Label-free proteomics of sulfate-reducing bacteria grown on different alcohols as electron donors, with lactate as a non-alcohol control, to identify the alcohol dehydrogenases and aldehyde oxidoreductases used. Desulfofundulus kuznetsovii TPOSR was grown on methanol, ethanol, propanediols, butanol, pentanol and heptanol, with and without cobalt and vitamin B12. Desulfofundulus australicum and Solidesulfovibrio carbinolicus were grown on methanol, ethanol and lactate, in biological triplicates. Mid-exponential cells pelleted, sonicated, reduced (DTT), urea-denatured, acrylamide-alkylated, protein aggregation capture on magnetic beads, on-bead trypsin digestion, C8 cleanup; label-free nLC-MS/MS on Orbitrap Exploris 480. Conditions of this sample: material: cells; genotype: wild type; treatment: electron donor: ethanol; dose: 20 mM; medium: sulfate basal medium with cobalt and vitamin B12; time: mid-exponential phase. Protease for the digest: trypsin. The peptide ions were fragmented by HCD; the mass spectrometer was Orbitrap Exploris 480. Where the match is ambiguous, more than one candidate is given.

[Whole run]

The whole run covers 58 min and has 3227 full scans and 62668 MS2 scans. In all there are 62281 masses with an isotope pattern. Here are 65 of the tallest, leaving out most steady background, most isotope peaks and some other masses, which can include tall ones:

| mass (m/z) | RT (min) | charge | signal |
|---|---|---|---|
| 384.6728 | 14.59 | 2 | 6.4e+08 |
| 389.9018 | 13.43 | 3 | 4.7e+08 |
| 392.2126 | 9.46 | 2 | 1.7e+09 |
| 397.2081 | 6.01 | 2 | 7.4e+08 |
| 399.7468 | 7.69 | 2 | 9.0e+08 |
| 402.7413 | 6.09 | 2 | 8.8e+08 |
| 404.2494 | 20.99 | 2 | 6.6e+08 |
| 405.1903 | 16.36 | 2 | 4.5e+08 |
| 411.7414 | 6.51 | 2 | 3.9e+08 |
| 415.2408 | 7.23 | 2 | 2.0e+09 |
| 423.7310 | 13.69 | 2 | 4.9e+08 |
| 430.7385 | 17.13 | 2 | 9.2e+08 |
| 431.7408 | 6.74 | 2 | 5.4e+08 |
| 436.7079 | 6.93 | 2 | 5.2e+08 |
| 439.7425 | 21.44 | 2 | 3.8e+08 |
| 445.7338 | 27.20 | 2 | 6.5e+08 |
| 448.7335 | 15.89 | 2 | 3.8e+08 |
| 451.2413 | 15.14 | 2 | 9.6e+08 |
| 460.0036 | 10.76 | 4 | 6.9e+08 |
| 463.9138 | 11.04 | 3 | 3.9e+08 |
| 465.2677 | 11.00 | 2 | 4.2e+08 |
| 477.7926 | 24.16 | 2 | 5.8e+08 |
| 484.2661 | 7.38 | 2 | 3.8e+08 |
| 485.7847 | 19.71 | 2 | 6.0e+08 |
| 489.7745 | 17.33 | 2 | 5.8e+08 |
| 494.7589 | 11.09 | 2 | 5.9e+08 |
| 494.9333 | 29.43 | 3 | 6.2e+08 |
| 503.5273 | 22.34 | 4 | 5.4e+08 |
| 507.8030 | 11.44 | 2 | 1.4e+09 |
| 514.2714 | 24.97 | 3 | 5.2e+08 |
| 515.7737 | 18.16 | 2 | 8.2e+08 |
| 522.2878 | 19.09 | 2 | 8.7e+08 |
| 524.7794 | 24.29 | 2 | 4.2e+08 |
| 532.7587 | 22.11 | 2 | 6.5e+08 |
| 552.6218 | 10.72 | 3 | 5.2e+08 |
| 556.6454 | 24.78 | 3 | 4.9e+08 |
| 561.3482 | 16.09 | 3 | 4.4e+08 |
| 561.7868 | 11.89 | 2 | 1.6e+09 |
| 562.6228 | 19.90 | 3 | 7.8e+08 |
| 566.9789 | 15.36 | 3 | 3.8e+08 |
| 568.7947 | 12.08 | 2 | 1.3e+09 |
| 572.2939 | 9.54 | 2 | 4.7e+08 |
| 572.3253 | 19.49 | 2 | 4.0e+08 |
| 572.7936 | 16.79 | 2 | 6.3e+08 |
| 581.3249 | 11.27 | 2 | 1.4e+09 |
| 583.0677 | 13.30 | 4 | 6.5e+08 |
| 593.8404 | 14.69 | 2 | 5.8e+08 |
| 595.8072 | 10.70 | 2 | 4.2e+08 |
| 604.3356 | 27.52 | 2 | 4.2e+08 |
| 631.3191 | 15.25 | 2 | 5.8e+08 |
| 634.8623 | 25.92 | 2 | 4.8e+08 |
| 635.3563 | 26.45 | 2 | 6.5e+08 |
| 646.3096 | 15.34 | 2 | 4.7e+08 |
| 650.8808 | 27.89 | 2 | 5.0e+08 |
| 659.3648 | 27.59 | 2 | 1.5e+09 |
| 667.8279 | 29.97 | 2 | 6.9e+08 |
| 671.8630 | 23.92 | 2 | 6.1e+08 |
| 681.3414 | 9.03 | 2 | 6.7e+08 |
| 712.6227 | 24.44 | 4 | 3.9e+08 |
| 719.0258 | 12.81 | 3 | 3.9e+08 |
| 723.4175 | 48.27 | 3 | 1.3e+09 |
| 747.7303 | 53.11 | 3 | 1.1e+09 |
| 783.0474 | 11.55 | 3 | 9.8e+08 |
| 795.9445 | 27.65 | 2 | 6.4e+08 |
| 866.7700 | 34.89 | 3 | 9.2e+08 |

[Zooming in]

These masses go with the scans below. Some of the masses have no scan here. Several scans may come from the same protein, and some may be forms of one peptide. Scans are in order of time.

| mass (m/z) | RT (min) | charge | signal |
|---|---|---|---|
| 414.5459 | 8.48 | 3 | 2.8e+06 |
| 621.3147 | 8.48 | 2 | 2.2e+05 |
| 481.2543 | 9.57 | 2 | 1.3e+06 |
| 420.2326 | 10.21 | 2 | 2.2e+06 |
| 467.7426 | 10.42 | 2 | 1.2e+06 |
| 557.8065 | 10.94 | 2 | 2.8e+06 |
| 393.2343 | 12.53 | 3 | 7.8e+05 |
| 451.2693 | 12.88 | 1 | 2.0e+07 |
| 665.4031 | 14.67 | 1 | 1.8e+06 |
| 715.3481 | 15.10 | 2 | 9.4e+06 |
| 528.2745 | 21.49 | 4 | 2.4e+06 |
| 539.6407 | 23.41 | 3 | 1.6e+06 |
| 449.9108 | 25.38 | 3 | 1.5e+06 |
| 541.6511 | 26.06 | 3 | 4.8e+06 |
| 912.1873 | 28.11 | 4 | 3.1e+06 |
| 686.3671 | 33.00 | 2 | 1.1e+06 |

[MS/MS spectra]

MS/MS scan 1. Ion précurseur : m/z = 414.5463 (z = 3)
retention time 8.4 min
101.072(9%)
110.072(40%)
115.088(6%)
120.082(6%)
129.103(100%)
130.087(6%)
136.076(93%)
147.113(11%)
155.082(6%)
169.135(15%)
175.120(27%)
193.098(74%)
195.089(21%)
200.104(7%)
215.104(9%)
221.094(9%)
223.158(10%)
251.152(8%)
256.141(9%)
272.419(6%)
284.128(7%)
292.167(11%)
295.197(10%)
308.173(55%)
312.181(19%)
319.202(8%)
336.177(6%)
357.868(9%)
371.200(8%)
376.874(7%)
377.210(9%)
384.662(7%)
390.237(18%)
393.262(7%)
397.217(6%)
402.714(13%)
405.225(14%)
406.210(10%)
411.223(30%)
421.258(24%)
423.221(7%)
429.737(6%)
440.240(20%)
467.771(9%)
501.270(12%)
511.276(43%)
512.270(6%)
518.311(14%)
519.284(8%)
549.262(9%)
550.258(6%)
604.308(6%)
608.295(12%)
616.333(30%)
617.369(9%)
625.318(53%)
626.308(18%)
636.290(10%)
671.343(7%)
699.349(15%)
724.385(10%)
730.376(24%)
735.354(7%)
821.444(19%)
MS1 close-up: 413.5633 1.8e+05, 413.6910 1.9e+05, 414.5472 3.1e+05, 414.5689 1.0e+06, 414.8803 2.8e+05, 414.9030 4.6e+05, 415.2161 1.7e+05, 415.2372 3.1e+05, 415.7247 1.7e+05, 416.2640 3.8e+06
Possible identities:
1. GYYKNPEATAK: 99%
Protein: AMP-binding protein (C3Y92_09035, A0A4P6HJQ8, Solidesulfovibrio carbinolicus)
Annotated peaks: y_1-H2O at 129.103, immonium Y at 136.076, a_2 at 193.098, y_9^2 at 511.276, y_6 at 616.333, y_7 at 730.376, b_5 at 626.308, y_4 at 390.237, b_5-H2O at 608.295, y_5-H2O at 501.270, y_1 at 147.113, internal YKN at 406.210, b_2 at 221.094, y_3 at 319.202, y_5 at 519.284, y_8^2 at 429.737, y_1-NH3 at 130.087
Probably mixed in: LGHIPVNAQHR (3+, m/z 414.57): y_1 at 175.120, b_3 at 308.173, y_2 at 312.181, b_4 at 421.258, y_3 at 440.240, b_5 at 518.311, y_5 at 625.318, y_6 at 724.385, y_7 at 821.444

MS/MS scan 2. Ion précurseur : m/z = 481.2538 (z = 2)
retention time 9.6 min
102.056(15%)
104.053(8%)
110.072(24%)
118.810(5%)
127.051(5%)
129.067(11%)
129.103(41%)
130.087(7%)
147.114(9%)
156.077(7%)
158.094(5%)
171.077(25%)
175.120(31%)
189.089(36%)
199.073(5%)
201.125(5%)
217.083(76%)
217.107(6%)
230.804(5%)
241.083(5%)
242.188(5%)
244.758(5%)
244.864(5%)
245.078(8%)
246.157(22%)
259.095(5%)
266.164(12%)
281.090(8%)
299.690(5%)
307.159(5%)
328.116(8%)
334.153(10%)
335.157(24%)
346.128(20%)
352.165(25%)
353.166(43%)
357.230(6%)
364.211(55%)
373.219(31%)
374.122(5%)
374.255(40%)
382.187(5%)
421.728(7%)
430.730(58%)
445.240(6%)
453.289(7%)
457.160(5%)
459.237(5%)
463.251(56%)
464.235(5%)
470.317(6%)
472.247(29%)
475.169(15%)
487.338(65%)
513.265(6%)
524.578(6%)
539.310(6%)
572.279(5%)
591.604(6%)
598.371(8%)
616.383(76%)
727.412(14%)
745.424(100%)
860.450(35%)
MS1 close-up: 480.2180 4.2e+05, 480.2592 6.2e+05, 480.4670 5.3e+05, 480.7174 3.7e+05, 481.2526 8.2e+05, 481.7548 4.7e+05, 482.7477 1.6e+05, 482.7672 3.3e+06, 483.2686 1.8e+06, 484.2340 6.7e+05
Possible identities:
1. TDEELKAR: 99%
Protein: AMP-binding protein (C3Y92_09035, A0A4P6HJQ8, Solidesulfovibrio carbinolicus)
Annotated peaks: y_6 at 745.424, y_5 at 616.383, b_2 at 217.083, y_4 at 487.338, y_7^2 at 430.730, y_6-H2O^2 at 364.211, y_3 at 374.255, a_2 at 189.089, y_7 at 860.450, y_1 at 175.120, y_6^2 at 373.219, prec-H2O^2 at 472.247, y_2 at 246.157, b_3 at 346.128, immonium E at 102.056, b_4 at 475.169, y_6-H2O at 727.412, b_3-H2O at 328.116, y_5-H2O at 598.371, internal DE at 245.078, y_7-H2O^2 at 421.728, y_4-NH3 at 470.317, y_3-NH3 at 357.230, internal DEE at 374.122, b_2-H2O at 199.073, b_4-H2O at 457.160, y_5-H2O^2 at 299.690, internal LK at 242.188, internal EE at 259.095, y_1-NH3 at 158.094, internal EE-H2O at 241.083

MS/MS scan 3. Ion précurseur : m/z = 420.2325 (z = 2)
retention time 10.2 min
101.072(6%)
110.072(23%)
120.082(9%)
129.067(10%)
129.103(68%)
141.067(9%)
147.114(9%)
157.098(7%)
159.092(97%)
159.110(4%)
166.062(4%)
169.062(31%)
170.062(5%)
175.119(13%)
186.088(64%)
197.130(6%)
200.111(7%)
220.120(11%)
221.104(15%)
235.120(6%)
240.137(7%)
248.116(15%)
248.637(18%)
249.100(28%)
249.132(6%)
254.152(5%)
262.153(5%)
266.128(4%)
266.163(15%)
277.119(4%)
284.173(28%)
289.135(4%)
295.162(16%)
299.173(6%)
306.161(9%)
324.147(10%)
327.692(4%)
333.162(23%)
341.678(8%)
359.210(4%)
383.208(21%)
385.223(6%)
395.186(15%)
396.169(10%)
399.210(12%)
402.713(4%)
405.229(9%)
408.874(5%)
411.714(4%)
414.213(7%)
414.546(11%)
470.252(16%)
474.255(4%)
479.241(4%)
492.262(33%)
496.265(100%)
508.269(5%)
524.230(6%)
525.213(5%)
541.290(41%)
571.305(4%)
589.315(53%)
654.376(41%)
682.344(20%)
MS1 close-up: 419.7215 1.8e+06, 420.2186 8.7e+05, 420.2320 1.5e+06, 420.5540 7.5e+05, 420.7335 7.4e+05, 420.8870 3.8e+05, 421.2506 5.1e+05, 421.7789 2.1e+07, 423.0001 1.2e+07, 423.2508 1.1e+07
Possible identities:
1. GQIAWHK: 98%
Protein: AMP-binding protein (C3Y92_09035, A0A4P6HJQ8, Solidesulfovibrio carbinolicus)
Annotated peaks: immonium W at 159.092, y_1-H2O at 129.103, b_2 at 186.088, y_4 at 541.290, y_5 at 654.376, b_2-NH3 at 169.062, y_2 at 284.173, immonium H at 110.072, y_6-NH3^2 at 383.208, y_3 at 470.252, y_2-H2O at 266.163, internal AWH at 395.186, y_1 at 147.114, b_3 at 299.173, immonium Q at 101.072, internal IAWH at 508.269, y_5^2 at 327.692

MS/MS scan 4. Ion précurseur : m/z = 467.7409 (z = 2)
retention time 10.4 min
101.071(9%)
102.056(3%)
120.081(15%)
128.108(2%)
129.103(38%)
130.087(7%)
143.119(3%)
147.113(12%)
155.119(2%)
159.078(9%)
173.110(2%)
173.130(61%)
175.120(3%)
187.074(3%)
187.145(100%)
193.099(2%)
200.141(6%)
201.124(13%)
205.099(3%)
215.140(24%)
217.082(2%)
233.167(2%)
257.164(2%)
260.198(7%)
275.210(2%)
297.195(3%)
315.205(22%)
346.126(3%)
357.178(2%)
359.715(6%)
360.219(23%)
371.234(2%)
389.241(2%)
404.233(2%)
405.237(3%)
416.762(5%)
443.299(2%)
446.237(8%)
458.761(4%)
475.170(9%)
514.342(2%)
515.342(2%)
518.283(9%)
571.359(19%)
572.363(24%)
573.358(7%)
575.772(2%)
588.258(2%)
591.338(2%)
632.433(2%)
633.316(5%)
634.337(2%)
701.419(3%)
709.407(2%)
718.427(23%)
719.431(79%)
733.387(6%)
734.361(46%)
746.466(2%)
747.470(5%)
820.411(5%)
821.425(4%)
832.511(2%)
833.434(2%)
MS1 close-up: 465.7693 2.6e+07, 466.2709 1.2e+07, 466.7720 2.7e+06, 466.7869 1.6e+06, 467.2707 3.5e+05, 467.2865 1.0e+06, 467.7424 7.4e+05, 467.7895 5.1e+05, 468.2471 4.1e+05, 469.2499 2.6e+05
Possible identities:
1. TVTDEELK: 99%
Protein: AMP-binding protein (C3Y92_09035, A0A4P6HJQ8, Solidesulfovibrio carbinolicus)
Annotated peaks: a_2 at 173.130, y_6 at 734.361, y_1-H2O at 129.103, b_2 at 201.124, y_1 at 147.113, y_4 at 518.283, internal TDEE at 475.170, y_1-NH3 at 130.087, y_2 at 260.198, y_5 at 633.316, internal TDE at 346.126, immonium E at 102.056, y_7 at 833.434, y_3 at 389.241, y_3-H2O at 371.234
Probably mixed in: TLFGAKPAK (2+, m/z 466.79): b_2 at 215.140, y_3 at 315.205, y_4 at 443.299, y_6 at 571.359, y_7 at 718.427

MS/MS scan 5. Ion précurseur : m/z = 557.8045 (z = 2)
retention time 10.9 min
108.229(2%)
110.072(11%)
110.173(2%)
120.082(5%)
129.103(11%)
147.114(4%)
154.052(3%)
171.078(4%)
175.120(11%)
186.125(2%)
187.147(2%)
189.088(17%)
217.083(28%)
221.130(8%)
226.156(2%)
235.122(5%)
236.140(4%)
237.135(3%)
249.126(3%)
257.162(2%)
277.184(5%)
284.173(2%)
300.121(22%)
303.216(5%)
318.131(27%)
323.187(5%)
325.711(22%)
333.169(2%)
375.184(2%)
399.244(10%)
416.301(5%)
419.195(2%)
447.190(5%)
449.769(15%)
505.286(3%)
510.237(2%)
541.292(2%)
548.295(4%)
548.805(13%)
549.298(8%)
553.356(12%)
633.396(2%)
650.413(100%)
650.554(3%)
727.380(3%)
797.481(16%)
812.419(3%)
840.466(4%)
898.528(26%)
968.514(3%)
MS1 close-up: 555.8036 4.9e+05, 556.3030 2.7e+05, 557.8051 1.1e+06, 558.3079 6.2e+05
Possible identities:
1. SETFPHLKR: 90%
Protein: AMP-binding protein (C3Y92_09035, A0A4P6HJQ8, Solidesulfovibrio carbinolicus)
Annotated peaks: y_5 at 650.413, b_2 at 217.083, b_3 at 318.131, y_7 at 898.528, b_3-H2O at 300.121, y_5^2 at 325.711, a_2 at 189.088, y_6 at 797.481, y_7^2 at 449.769, prec-H2O^2 at 548.805, y_4 at 553.356, immonium H at 110.072, y_1 at 175.120, y_6^2 at 399.244, internal TF-CO at 221.130, prec-NH3^2 at 549.298, y_3 at 416.301, immonium F at 120.082, y_4^2 at 277.184, y_2 at 303.216, internal PH at 235.122, b_4-H2O at 447.190, y_8-H2O^2 at 505.286, internal TF at 249.126

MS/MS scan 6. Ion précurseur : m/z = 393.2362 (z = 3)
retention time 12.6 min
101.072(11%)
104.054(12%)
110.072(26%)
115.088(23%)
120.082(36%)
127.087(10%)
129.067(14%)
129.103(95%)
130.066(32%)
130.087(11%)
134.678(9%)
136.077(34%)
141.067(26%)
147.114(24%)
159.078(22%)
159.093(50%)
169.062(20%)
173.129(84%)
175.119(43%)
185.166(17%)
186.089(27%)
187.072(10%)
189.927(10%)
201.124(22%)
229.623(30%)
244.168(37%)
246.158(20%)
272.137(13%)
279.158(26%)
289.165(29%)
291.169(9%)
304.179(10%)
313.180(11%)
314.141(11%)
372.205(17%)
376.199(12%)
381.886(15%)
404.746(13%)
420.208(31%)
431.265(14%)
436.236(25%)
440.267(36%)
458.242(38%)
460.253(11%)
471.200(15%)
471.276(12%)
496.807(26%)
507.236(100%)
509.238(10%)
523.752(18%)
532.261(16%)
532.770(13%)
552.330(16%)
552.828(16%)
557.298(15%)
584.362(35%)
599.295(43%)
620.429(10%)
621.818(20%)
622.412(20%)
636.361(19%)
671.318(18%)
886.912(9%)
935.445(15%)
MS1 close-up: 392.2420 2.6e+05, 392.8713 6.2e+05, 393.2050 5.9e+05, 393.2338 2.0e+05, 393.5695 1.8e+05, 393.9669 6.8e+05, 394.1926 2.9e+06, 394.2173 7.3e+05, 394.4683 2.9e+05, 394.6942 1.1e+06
Relative to scan 3, this peptide measures about 338.24 Da heavier. Recurring here: that scan's b_2 and y_1. Shifted by that mass, divided by the ion's charge: scan 3's y_2 to 622.412 (y_5 here), y_5^2 to 496.807 (y_8^2 here).
Possible identities:
1. GQIAWHKIPK: 95%
Protein: AMP-binding protein (C3Y92_09035, A0A4P6HJQ8, Solidesulfovibrio carbinolicus)
Annotated peaks: y_1-H2O at 129.103, immonium W at 159.093, y_2 at 244.168, y_7^2 at 440.267, b_2 at 186.089, y_8^2 at 496.807, immonium H at 110.072, y_1 at 147.114, y_5 at 622.412, b_2-NH3 at 169.062, y_9-NH3^2 M+1 at 552.828, y_9-NH3^2 at 552.330, y_6^2 at 404.746, immonium Q at 101.072, y_1-NH3 at 130.087

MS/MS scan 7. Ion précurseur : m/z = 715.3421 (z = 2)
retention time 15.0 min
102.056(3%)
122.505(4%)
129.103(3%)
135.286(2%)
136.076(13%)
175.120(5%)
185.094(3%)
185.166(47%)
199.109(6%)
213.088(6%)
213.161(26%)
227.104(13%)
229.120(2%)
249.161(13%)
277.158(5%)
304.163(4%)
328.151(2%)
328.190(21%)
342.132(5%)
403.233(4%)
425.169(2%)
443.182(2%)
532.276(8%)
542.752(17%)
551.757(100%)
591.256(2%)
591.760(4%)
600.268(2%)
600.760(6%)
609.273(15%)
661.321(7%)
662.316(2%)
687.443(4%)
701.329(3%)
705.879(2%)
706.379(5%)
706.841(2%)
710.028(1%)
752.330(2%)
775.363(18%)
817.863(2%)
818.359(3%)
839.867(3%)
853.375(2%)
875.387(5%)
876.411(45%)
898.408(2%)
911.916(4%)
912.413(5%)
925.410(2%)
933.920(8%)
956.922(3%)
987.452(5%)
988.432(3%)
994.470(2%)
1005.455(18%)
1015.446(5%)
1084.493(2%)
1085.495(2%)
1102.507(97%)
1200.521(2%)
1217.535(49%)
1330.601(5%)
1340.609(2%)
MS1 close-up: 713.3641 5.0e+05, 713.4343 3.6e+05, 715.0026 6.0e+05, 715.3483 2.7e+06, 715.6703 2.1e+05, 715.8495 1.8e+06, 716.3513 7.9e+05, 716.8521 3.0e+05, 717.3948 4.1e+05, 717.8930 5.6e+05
Possible identities:
1. VLDPETNEEVER: 90%
Protein: AMP-binding protein (C3Y92_09035, A0A4P6HJQ8, Solidesulfovibrio carbinolicus)
Annotated peaks: y_9^2 at 551.757, y_9 at 1102.507, y_10 at 1217.535, a_2 at 185.166, y_7 at 876.411, b_2 at 213.161, b_3 at 328.190, y_8 at 1005.455, y_6 at 775.363, y_9-H2O^2 at 542.752, y_10^2 at 609.273, internal PE at 227.104, y_4 at 532.276, y_5 at 661.321, internal DP at 213.088, internal PE-CO at 199.109, y_10-NH3^2 at 600.760, internal DPE at 342.132, y_1 at 175.120, y_8-H2O at 987.452, y_3 at 403.233, y_2 at 304.163, immonium E at 102.056, internal DP-CO at 185.094, y_8-NH3 at 988.432, internal LD at 229.120, internal DPET at 443.182, y_10-H2O^2 at 600.268, y_9-H2O M+1 at 1085.495, prec-NH3^2 at 706.841, y_9-H2O at 1084.493, internal PET at 328.151

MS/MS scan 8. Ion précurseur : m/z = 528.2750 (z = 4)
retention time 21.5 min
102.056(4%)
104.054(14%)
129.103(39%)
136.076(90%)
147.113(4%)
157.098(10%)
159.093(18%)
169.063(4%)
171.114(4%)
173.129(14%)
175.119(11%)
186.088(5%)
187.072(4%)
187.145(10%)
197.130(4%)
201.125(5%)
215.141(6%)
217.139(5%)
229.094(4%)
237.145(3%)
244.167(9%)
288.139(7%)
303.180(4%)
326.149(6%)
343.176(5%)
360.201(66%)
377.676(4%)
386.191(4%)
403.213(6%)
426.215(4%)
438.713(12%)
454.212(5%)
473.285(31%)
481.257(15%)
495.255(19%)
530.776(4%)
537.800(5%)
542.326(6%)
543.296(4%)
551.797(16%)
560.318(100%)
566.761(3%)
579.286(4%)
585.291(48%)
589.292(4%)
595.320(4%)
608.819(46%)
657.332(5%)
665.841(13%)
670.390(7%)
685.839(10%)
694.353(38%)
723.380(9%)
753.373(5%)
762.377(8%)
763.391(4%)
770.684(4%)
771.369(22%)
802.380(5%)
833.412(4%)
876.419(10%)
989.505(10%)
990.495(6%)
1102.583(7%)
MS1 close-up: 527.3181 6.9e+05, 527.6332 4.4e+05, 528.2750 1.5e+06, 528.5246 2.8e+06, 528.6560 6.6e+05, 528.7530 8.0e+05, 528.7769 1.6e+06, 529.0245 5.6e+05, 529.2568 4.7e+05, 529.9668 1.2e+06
Possible identities:
1. GVMLSHHNILNNGYSIGQR: 99%
Protein: AMP-binding protein (C3Y92_09035, A0A4P6HJQ8, Solidesulfovibrio carbinolicus)
Annotated peaks: y_5 at 560.318, immonium Y at 136.076, y_3 at 360.201, b_11^2 at 608.819, a_2 at 129.103, b_13^2 at 694.353, y_4 at 473.285, b_9^2 at 495.255, b_10^2 at 551.797, internal LS-CO at 173.129, immonium M at 104.054, b_12^2 at 665.841, b_8^2 at 438.713, y_1 at 175.119, b_9 at 989.505, b_8 at 876.419, b_13-NH3^2 at 685.839, b_2 at 157.098, y_6 at 723.380, b_7 at 762.377, b_10 at 1102.583, b_3 at 288.139, y_3-NH3 at 343.176, b_12-NH3^2 at 657.332, internal LS at 201.125, internal GQ at 186.088, y_5-NH3 at 543.296, internal NN at 229.094, y_2 at 303.180, internal IG at 171.114, y_4^2 at 237.145

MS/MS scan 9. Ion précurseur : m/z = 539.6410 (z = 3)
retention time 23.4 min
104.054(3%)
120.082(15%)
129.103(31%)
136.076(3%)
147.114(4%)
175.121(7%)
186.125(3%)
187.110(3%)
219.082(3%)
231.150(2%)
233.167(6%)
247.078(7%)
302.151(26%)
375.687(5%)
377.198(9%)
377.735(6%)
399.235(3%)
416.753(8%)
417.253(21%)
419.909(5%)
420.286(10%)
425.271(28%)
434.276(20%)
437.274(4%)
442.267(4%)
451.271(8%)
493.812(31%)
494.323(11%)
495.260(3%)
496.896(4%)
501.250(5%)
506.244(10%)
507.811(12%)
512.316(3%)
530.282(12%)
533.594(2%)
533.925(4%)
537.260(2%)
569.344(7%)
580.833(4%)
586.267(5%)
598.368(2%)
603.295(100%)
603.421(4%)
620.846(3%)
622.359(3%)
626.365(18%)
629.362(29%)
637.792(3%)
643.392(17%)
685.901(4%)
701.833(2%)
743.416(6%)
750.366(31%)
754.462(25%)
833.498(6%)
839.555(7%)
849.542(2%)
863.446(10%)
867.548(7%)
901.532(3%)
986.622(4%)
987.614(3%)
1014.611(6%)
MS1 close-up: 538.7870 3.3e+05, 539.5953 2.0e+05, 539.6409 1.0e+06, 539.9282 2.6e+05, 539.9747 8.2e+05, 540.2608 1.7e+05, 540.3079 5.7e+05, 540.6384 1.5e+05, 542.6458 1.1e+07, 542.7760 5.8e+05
Possible identities:
1. LRELGGKLFPEAMR: 99%
Protein: AMP-binding protein (C3Y92_09035, A0A4P6HJQ8, Solidesulfovibrio carbinolicus)
Annotated peaks: y_5 at 603.295, y_6 at 750.366, b_8-H2O^2 at 425.271, y_5^2 at 302.151, b_7 at 754.462, b_8^2 at 434.276, b_6 at 626.365, immonium F at 120.082, b_9^2 at 507.811, y_4 at 506.244, y_7 at 863.446, y_3 at 377.198, b_8 at 867.548, a_8 at 839.555, b_5 at 569.344, y_1 at 175.121, b_9 at 1014.611, b_7^2 at 377.735, y_13-H2O^2 at 743.416, y_6^2 at 375.687, y_5-NH3 at 586.267, a_9 at 986.622, immonium M at 104.054, b_3 at 399.235, b_4 at 512.316, internal GK at 186.125, b_8-H2O at 849.542, a_6 at 598.368

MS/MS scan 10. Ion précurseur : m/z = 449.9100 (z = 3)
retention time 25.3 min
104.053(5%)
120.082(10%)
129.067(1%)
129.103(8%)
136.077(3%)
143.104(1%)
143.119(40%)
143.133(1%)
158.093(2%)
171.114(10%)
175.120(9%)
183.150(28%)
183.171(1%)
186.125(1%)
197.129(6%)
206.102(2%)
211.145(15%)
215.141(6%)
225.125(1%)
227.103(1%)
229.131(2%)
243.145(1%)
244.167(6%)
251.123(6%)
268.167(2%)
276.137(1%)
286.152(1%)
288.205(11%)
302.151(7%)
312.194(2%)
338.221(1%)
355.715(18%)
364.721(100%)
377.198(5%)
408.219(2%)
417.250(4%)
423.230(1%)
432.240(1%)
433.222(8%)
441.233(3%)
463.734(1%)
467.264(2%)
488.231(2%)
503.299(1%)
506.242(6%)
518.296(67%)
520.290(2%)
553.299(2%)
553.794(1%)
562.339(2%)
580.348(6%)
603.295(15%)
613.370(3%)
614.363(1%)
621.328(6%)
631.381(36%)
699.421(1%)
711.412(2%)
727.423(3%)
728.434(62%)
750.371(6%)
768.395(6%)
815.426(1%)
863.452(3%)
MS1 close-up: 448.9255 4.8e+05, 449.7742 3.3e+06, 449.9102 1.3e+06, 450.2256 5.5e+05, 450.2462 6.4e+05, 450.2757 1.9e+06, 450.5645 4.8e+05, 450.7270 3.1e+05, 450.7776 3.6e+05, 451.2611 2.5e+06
Against scan 9, this peptide measures about 269.19 Da lighter. The peaks in common include scan 9's y_1, y_3, y_4, y_5, y_5^2, y_6 and y_7.
Possible identities:
1. ELGGKLFPEAMR: 99%
Protein: AMP-binding protein (C3Y92_09035, A0A4P6HJQ8, Solidesulfovibrio carbinolicus)
Annotated peaks: y_5 at 603.295, immonium F at 120.082, y_1 at 175.120, y_5^2 at 302.151, a_2 at 215.141, y_6 at 750.371, y_4 at 506.242, b_6-H2O at 580.348, y_3 at 377.198, immonium M at 104.053, y_7 at 863.452, b_7-H2O at 727.423, y_10^2 at 553.299, b_5-H2O at 467.264, y_1-NH3 at 158.093, y_4-H2O at 488.231, b_2-H2O at 225.125

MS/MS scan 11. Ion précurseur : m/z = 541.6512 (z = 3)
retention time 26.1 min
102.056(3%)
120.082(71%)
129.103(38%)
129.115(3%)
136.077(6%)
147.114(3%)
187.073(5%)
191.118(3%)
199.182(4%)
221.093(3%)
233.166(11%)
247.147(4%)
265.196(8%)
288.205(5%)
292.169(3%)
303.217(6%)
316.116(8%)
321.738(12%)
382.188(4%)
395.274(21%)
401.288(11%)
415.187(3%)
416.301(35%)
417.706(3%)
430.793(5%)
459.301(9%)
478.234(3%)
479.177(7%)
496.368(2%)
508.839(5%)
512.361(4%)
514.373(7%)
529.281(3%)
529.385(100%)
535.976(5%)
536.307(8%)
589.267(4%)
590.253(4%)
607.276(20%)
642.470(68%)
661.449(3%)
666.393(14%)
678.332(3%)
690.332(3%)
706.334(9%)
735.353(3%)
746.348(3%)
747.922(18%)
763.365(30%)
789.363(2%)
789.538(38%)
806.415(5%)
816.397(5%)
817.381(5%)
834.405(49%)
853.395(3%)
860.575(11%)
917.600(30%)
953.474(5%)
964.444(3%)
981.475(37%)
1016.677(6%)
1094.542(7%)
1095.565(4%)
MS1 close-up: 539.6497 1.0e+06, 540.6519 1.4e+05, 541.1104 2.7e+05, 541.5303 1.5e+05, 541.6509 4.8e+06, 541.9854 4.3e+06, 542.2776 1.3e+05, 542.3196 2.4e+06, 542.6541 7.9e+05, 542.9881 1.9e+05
Possible identities:
1. KYGEEVGAFIILRK: 99%
Protein: AMP-binding protein (C3Y92_09035, A0A4P6HJQ8, Solidesulfovibrio carbinolicus)
Annotated peaks: y_4 at 529.385, immonium F at 120.082, y_5 at 642.470, b_8 at 834.405, y_6 at 789.538, y_1-H2O at 129.103, b_9 at 981.475, y_3 at 416.301, b_7 at 763.365, y_8 at 917.600, y_6^2 at 395.274, b_5 at 607.276, y_13^2 at 747.922, y_12^2 at 666.393, y_5^2 at 321.738, y_7 at 860.575, y_8^2 at 459.301, internal GEE at 316.116, prec-NH3^3 M+1 at 536.307, y_4^2 at 265.196, internal YGEE at 479.177, y_2 at 303.217, immonium Y at 136.077, y_9 at 1016.677, prec-NH3^3 at 535.976, b_8-H2O at 816.397, y_9^2 at 508.839, b_8-NH3 at 817.381, a_8 at 806.415, internal GE at 187.073, a_9 at 953.474, y_7^2 at 430.793, b_5-NH3 at 590.253, b_7^2 at 382.188, b_5-H2O at 589.267, y_4-NH3 at 512.361, y_1 at 147.114, b_2 at 292.169, b_8^2 at 417.706, b_4 at 478.234, b_9-NH3 at 964.444, b_7-NH3 at 746.348, internal GEEV at 415.187, internal YG at 221.093, immonium E at 102.056, immonium R at 129.115

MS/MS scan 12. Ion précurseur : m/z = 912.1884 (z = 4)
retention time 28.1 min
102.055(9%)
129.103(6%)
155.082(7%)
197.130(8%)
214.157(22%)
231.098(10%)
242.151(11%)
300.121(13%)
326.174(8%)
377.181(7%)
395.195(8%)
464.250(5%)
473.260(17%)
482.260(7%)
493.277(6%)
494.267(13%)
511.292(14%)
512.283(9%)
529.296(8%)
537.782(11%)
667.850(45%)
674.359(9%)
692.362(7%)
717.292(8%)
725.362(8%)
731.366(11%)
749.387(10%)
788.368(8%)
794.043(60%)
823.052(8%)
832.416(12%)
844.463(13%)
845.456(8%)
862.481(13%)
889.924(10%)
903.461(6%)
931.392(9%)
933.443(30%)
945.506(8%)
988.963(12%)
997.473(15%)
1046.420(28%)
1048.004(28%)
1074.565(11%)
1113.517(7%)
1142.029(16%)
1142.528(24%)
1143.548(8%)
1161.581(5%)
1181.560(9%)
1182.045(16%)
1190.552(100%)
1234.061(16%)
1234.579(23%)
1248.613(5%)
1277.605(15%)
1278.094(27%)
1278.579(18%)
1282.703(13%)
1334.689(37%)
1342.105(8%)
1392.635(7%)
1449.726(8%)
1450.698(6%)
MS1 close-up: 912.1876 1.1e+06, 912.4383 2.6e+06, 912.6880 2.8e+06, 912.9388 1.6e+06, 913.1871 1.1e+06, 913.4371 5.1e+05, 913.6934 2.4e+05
Possible identities:
1. QITSVYGLTESSPGMTQSDVDDPYHYRVESVGK: 99%
Protein: AMP-binding protein (C3Y92_09035, A0A4P6HJQ8, Solidesulfovibrio carbinolicus)
Annotated peaks: y_21^2 at 1190.552, y_21^3 at 794.043, y_11^2 at 667.850, y_11 at 1334.689, y_16^2 at 933.443, y_18^2 at 1048.004, y_20^2 M+1 at 1142.528, a_2 at 214.157, y_22^2 at 1234.061, y_21-NH3^2 at 1182.045, y_20^2 at 1142.029, y_23^2 at 1277.605, y_17^2 at 997.473, b_5-H2O at 511.292, b_8 at 862.481, b_8-H2O at 844.463, y_14^2 at 832.416, y_17-NH3^2 at 988.963, b_7-H2O at 731.366, b_2 at 242.151, y_9 at 1074.565, y_9^2 at 537.782, b_7 at 749.387, internal TE at 231.098, y_15^2 at 889.924, y_21-H2O^2 at 1181.560, b_5-NH3 at 512.283, immonium E at 102.055, b_6-H2O at 674.359, y_12^2 at 725.362, b_9-H2O at 945.506, b_5 at 529.296, b_3-NH3 at 326.174, b_8-NH3 at 845.456, y_24^2 at 1342.105, y_12 at 1449.726, y_22^3 at 823.052, y_19^2 at 1113.517, internal PG at 155.082, y_25^2 at 1392.635, b_6 at 692.362, y_1-H2O at 129.103, b_12-H2O at 1248.613, b_11-H2O at 1161.581

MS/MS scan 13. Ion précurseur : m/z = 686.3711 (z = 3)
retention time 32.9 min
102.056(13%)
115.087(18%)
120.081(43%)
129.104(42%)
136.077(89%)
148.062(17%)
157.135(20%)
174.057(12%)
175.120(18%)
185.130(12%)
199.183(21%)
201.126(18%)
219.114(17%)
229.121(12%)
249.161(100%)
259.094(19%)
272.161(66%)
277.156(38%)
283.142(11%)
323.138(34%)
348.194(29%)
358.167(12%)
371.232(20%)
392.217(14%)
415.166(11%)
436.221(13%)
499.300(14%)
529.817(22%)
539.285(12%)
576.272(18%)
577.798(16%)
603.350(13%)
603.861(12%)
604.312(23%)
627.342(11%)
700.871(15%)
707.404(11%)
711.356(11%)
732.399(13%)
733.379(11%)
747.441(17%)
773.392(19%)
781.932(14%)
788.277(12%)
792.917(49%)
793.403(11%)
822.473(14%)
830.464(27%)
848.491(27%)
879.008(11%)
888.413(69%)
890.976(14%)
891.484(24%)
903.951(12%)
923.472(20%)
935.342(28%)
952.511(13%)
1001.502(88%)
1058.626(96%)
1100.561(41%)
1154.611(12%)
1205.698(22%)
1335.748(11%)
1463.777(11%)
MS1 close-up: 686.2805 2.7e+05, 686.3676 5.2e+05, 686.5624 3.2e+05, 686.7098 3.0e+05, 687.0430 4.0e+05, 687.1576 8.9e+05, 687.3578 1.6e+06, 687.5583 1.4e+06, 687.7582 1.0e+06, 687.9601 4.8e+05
Possible identities:
1. YIAFVEEFPLTTSGKVQK: 90%
Protein: AMP-binding protein (C3Y92_09035, A0A4P6HJQ8, Solidesulfovibrio carbinolicus)
Annotated peaks: a_2 at 249.161, y_10 at 1058.626, immonium Y at 136.077, immonium F at 120.081, y_1-H2O at 129.104, b_2 at 277.156, b_3 at 348.194, y_8 at 848.491, y_16^2 M+1 at 891.484, y_11 at 1205.698, y_10^2 at 529.817, y_7 at 747.441, y_14^2 at 781.932, y_16^2 at 890.976, y_11^2 at 603.350, y_13^2 at 732.399, immonium E at 102.056, y_13 at 1463.777
Probably mixed in: TGLVIDAYFSGTK (2+, m/z 686.36): b_3 at 272.161, b_4 at 371.232, y_4 at 392.217, y_5 at 539.285, y_7 at 773.392, y_8 at 888.413, y_9 at 1001.502

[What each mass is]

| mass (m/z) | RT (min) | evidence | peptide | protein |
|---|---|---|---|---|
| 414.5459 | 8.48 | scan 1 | GYYKNPEATAK | AMP-binding protein (A0A4P6HJQ8) |
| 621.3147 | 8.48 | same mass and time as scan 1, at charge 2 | GYYKNPEATAK | AMP-binding protein (A0A4P6HJQ8) |
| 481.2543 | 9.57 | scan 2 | TDEELKAR | AMP-binding protein (A0A4P6HJQ8) |
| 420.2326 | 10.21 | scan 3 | GQIAWHK | AMP-binding protein (A0A4P6HJQ8) |
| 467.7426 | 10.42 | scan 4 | TVTDEELK | AMP-binding protein (A0A4P6HJQ8) |
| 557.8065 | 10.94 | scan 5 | SETFPHLKR | AMP-binding protein (A0A4P6HJQ8) |
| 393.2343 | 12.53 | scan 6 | GQIAWHKIPK | AMP-binding protein (A0A4P6HJQ8) |
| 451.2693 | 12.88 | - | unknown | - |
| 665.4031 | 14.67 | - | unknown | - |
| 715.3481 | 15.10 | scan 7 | VLDPETNEEVER | AMP-binding protein (A0A4P6HJQ8) |
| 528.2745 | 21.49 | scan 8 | GVMLSHHNILNNGYSIGQR | AMP-binding protein (A0A4P6HJQ8) |
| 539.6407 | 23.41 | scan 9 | LRELGGKLFPEAMR | AMP-binding protein (A0A4P6HJQ8) |
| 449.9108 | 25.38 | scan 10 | ELGGKLFPEAMR | AMP-binding protein (A0A4P6HJQ8) |
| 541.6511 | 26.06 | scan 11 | KYGEEVGAFIILRK | AMP-binding protein (A0A4P6HJQ8) |
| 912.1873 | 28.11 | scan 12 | QITSVYGLTESSPGMTQSDVDDPYHYRVESVGK | AMP-binding protein (A0A4P6HJQ8) |
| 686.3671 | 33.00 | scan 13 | YIAFVEEFPLTTSGKVQK | AMP-binding protein (A0A4P6HJQ8) |

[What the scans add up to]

- Scans 1, 2, 3, 4, 5, 6, 7, 8, 9, 10, 11, 12 and 13: 13 peptides of AMP-binding protein (C3Y92_09035, A0A4P6HJQ8, Solidesulfovibrio carbinolicus). These scans cover residues 145-153, 177-186, 210-228, 336-368, 377-388, 404-414, 480-493, 508-535 and 538-551 of its 551 residues.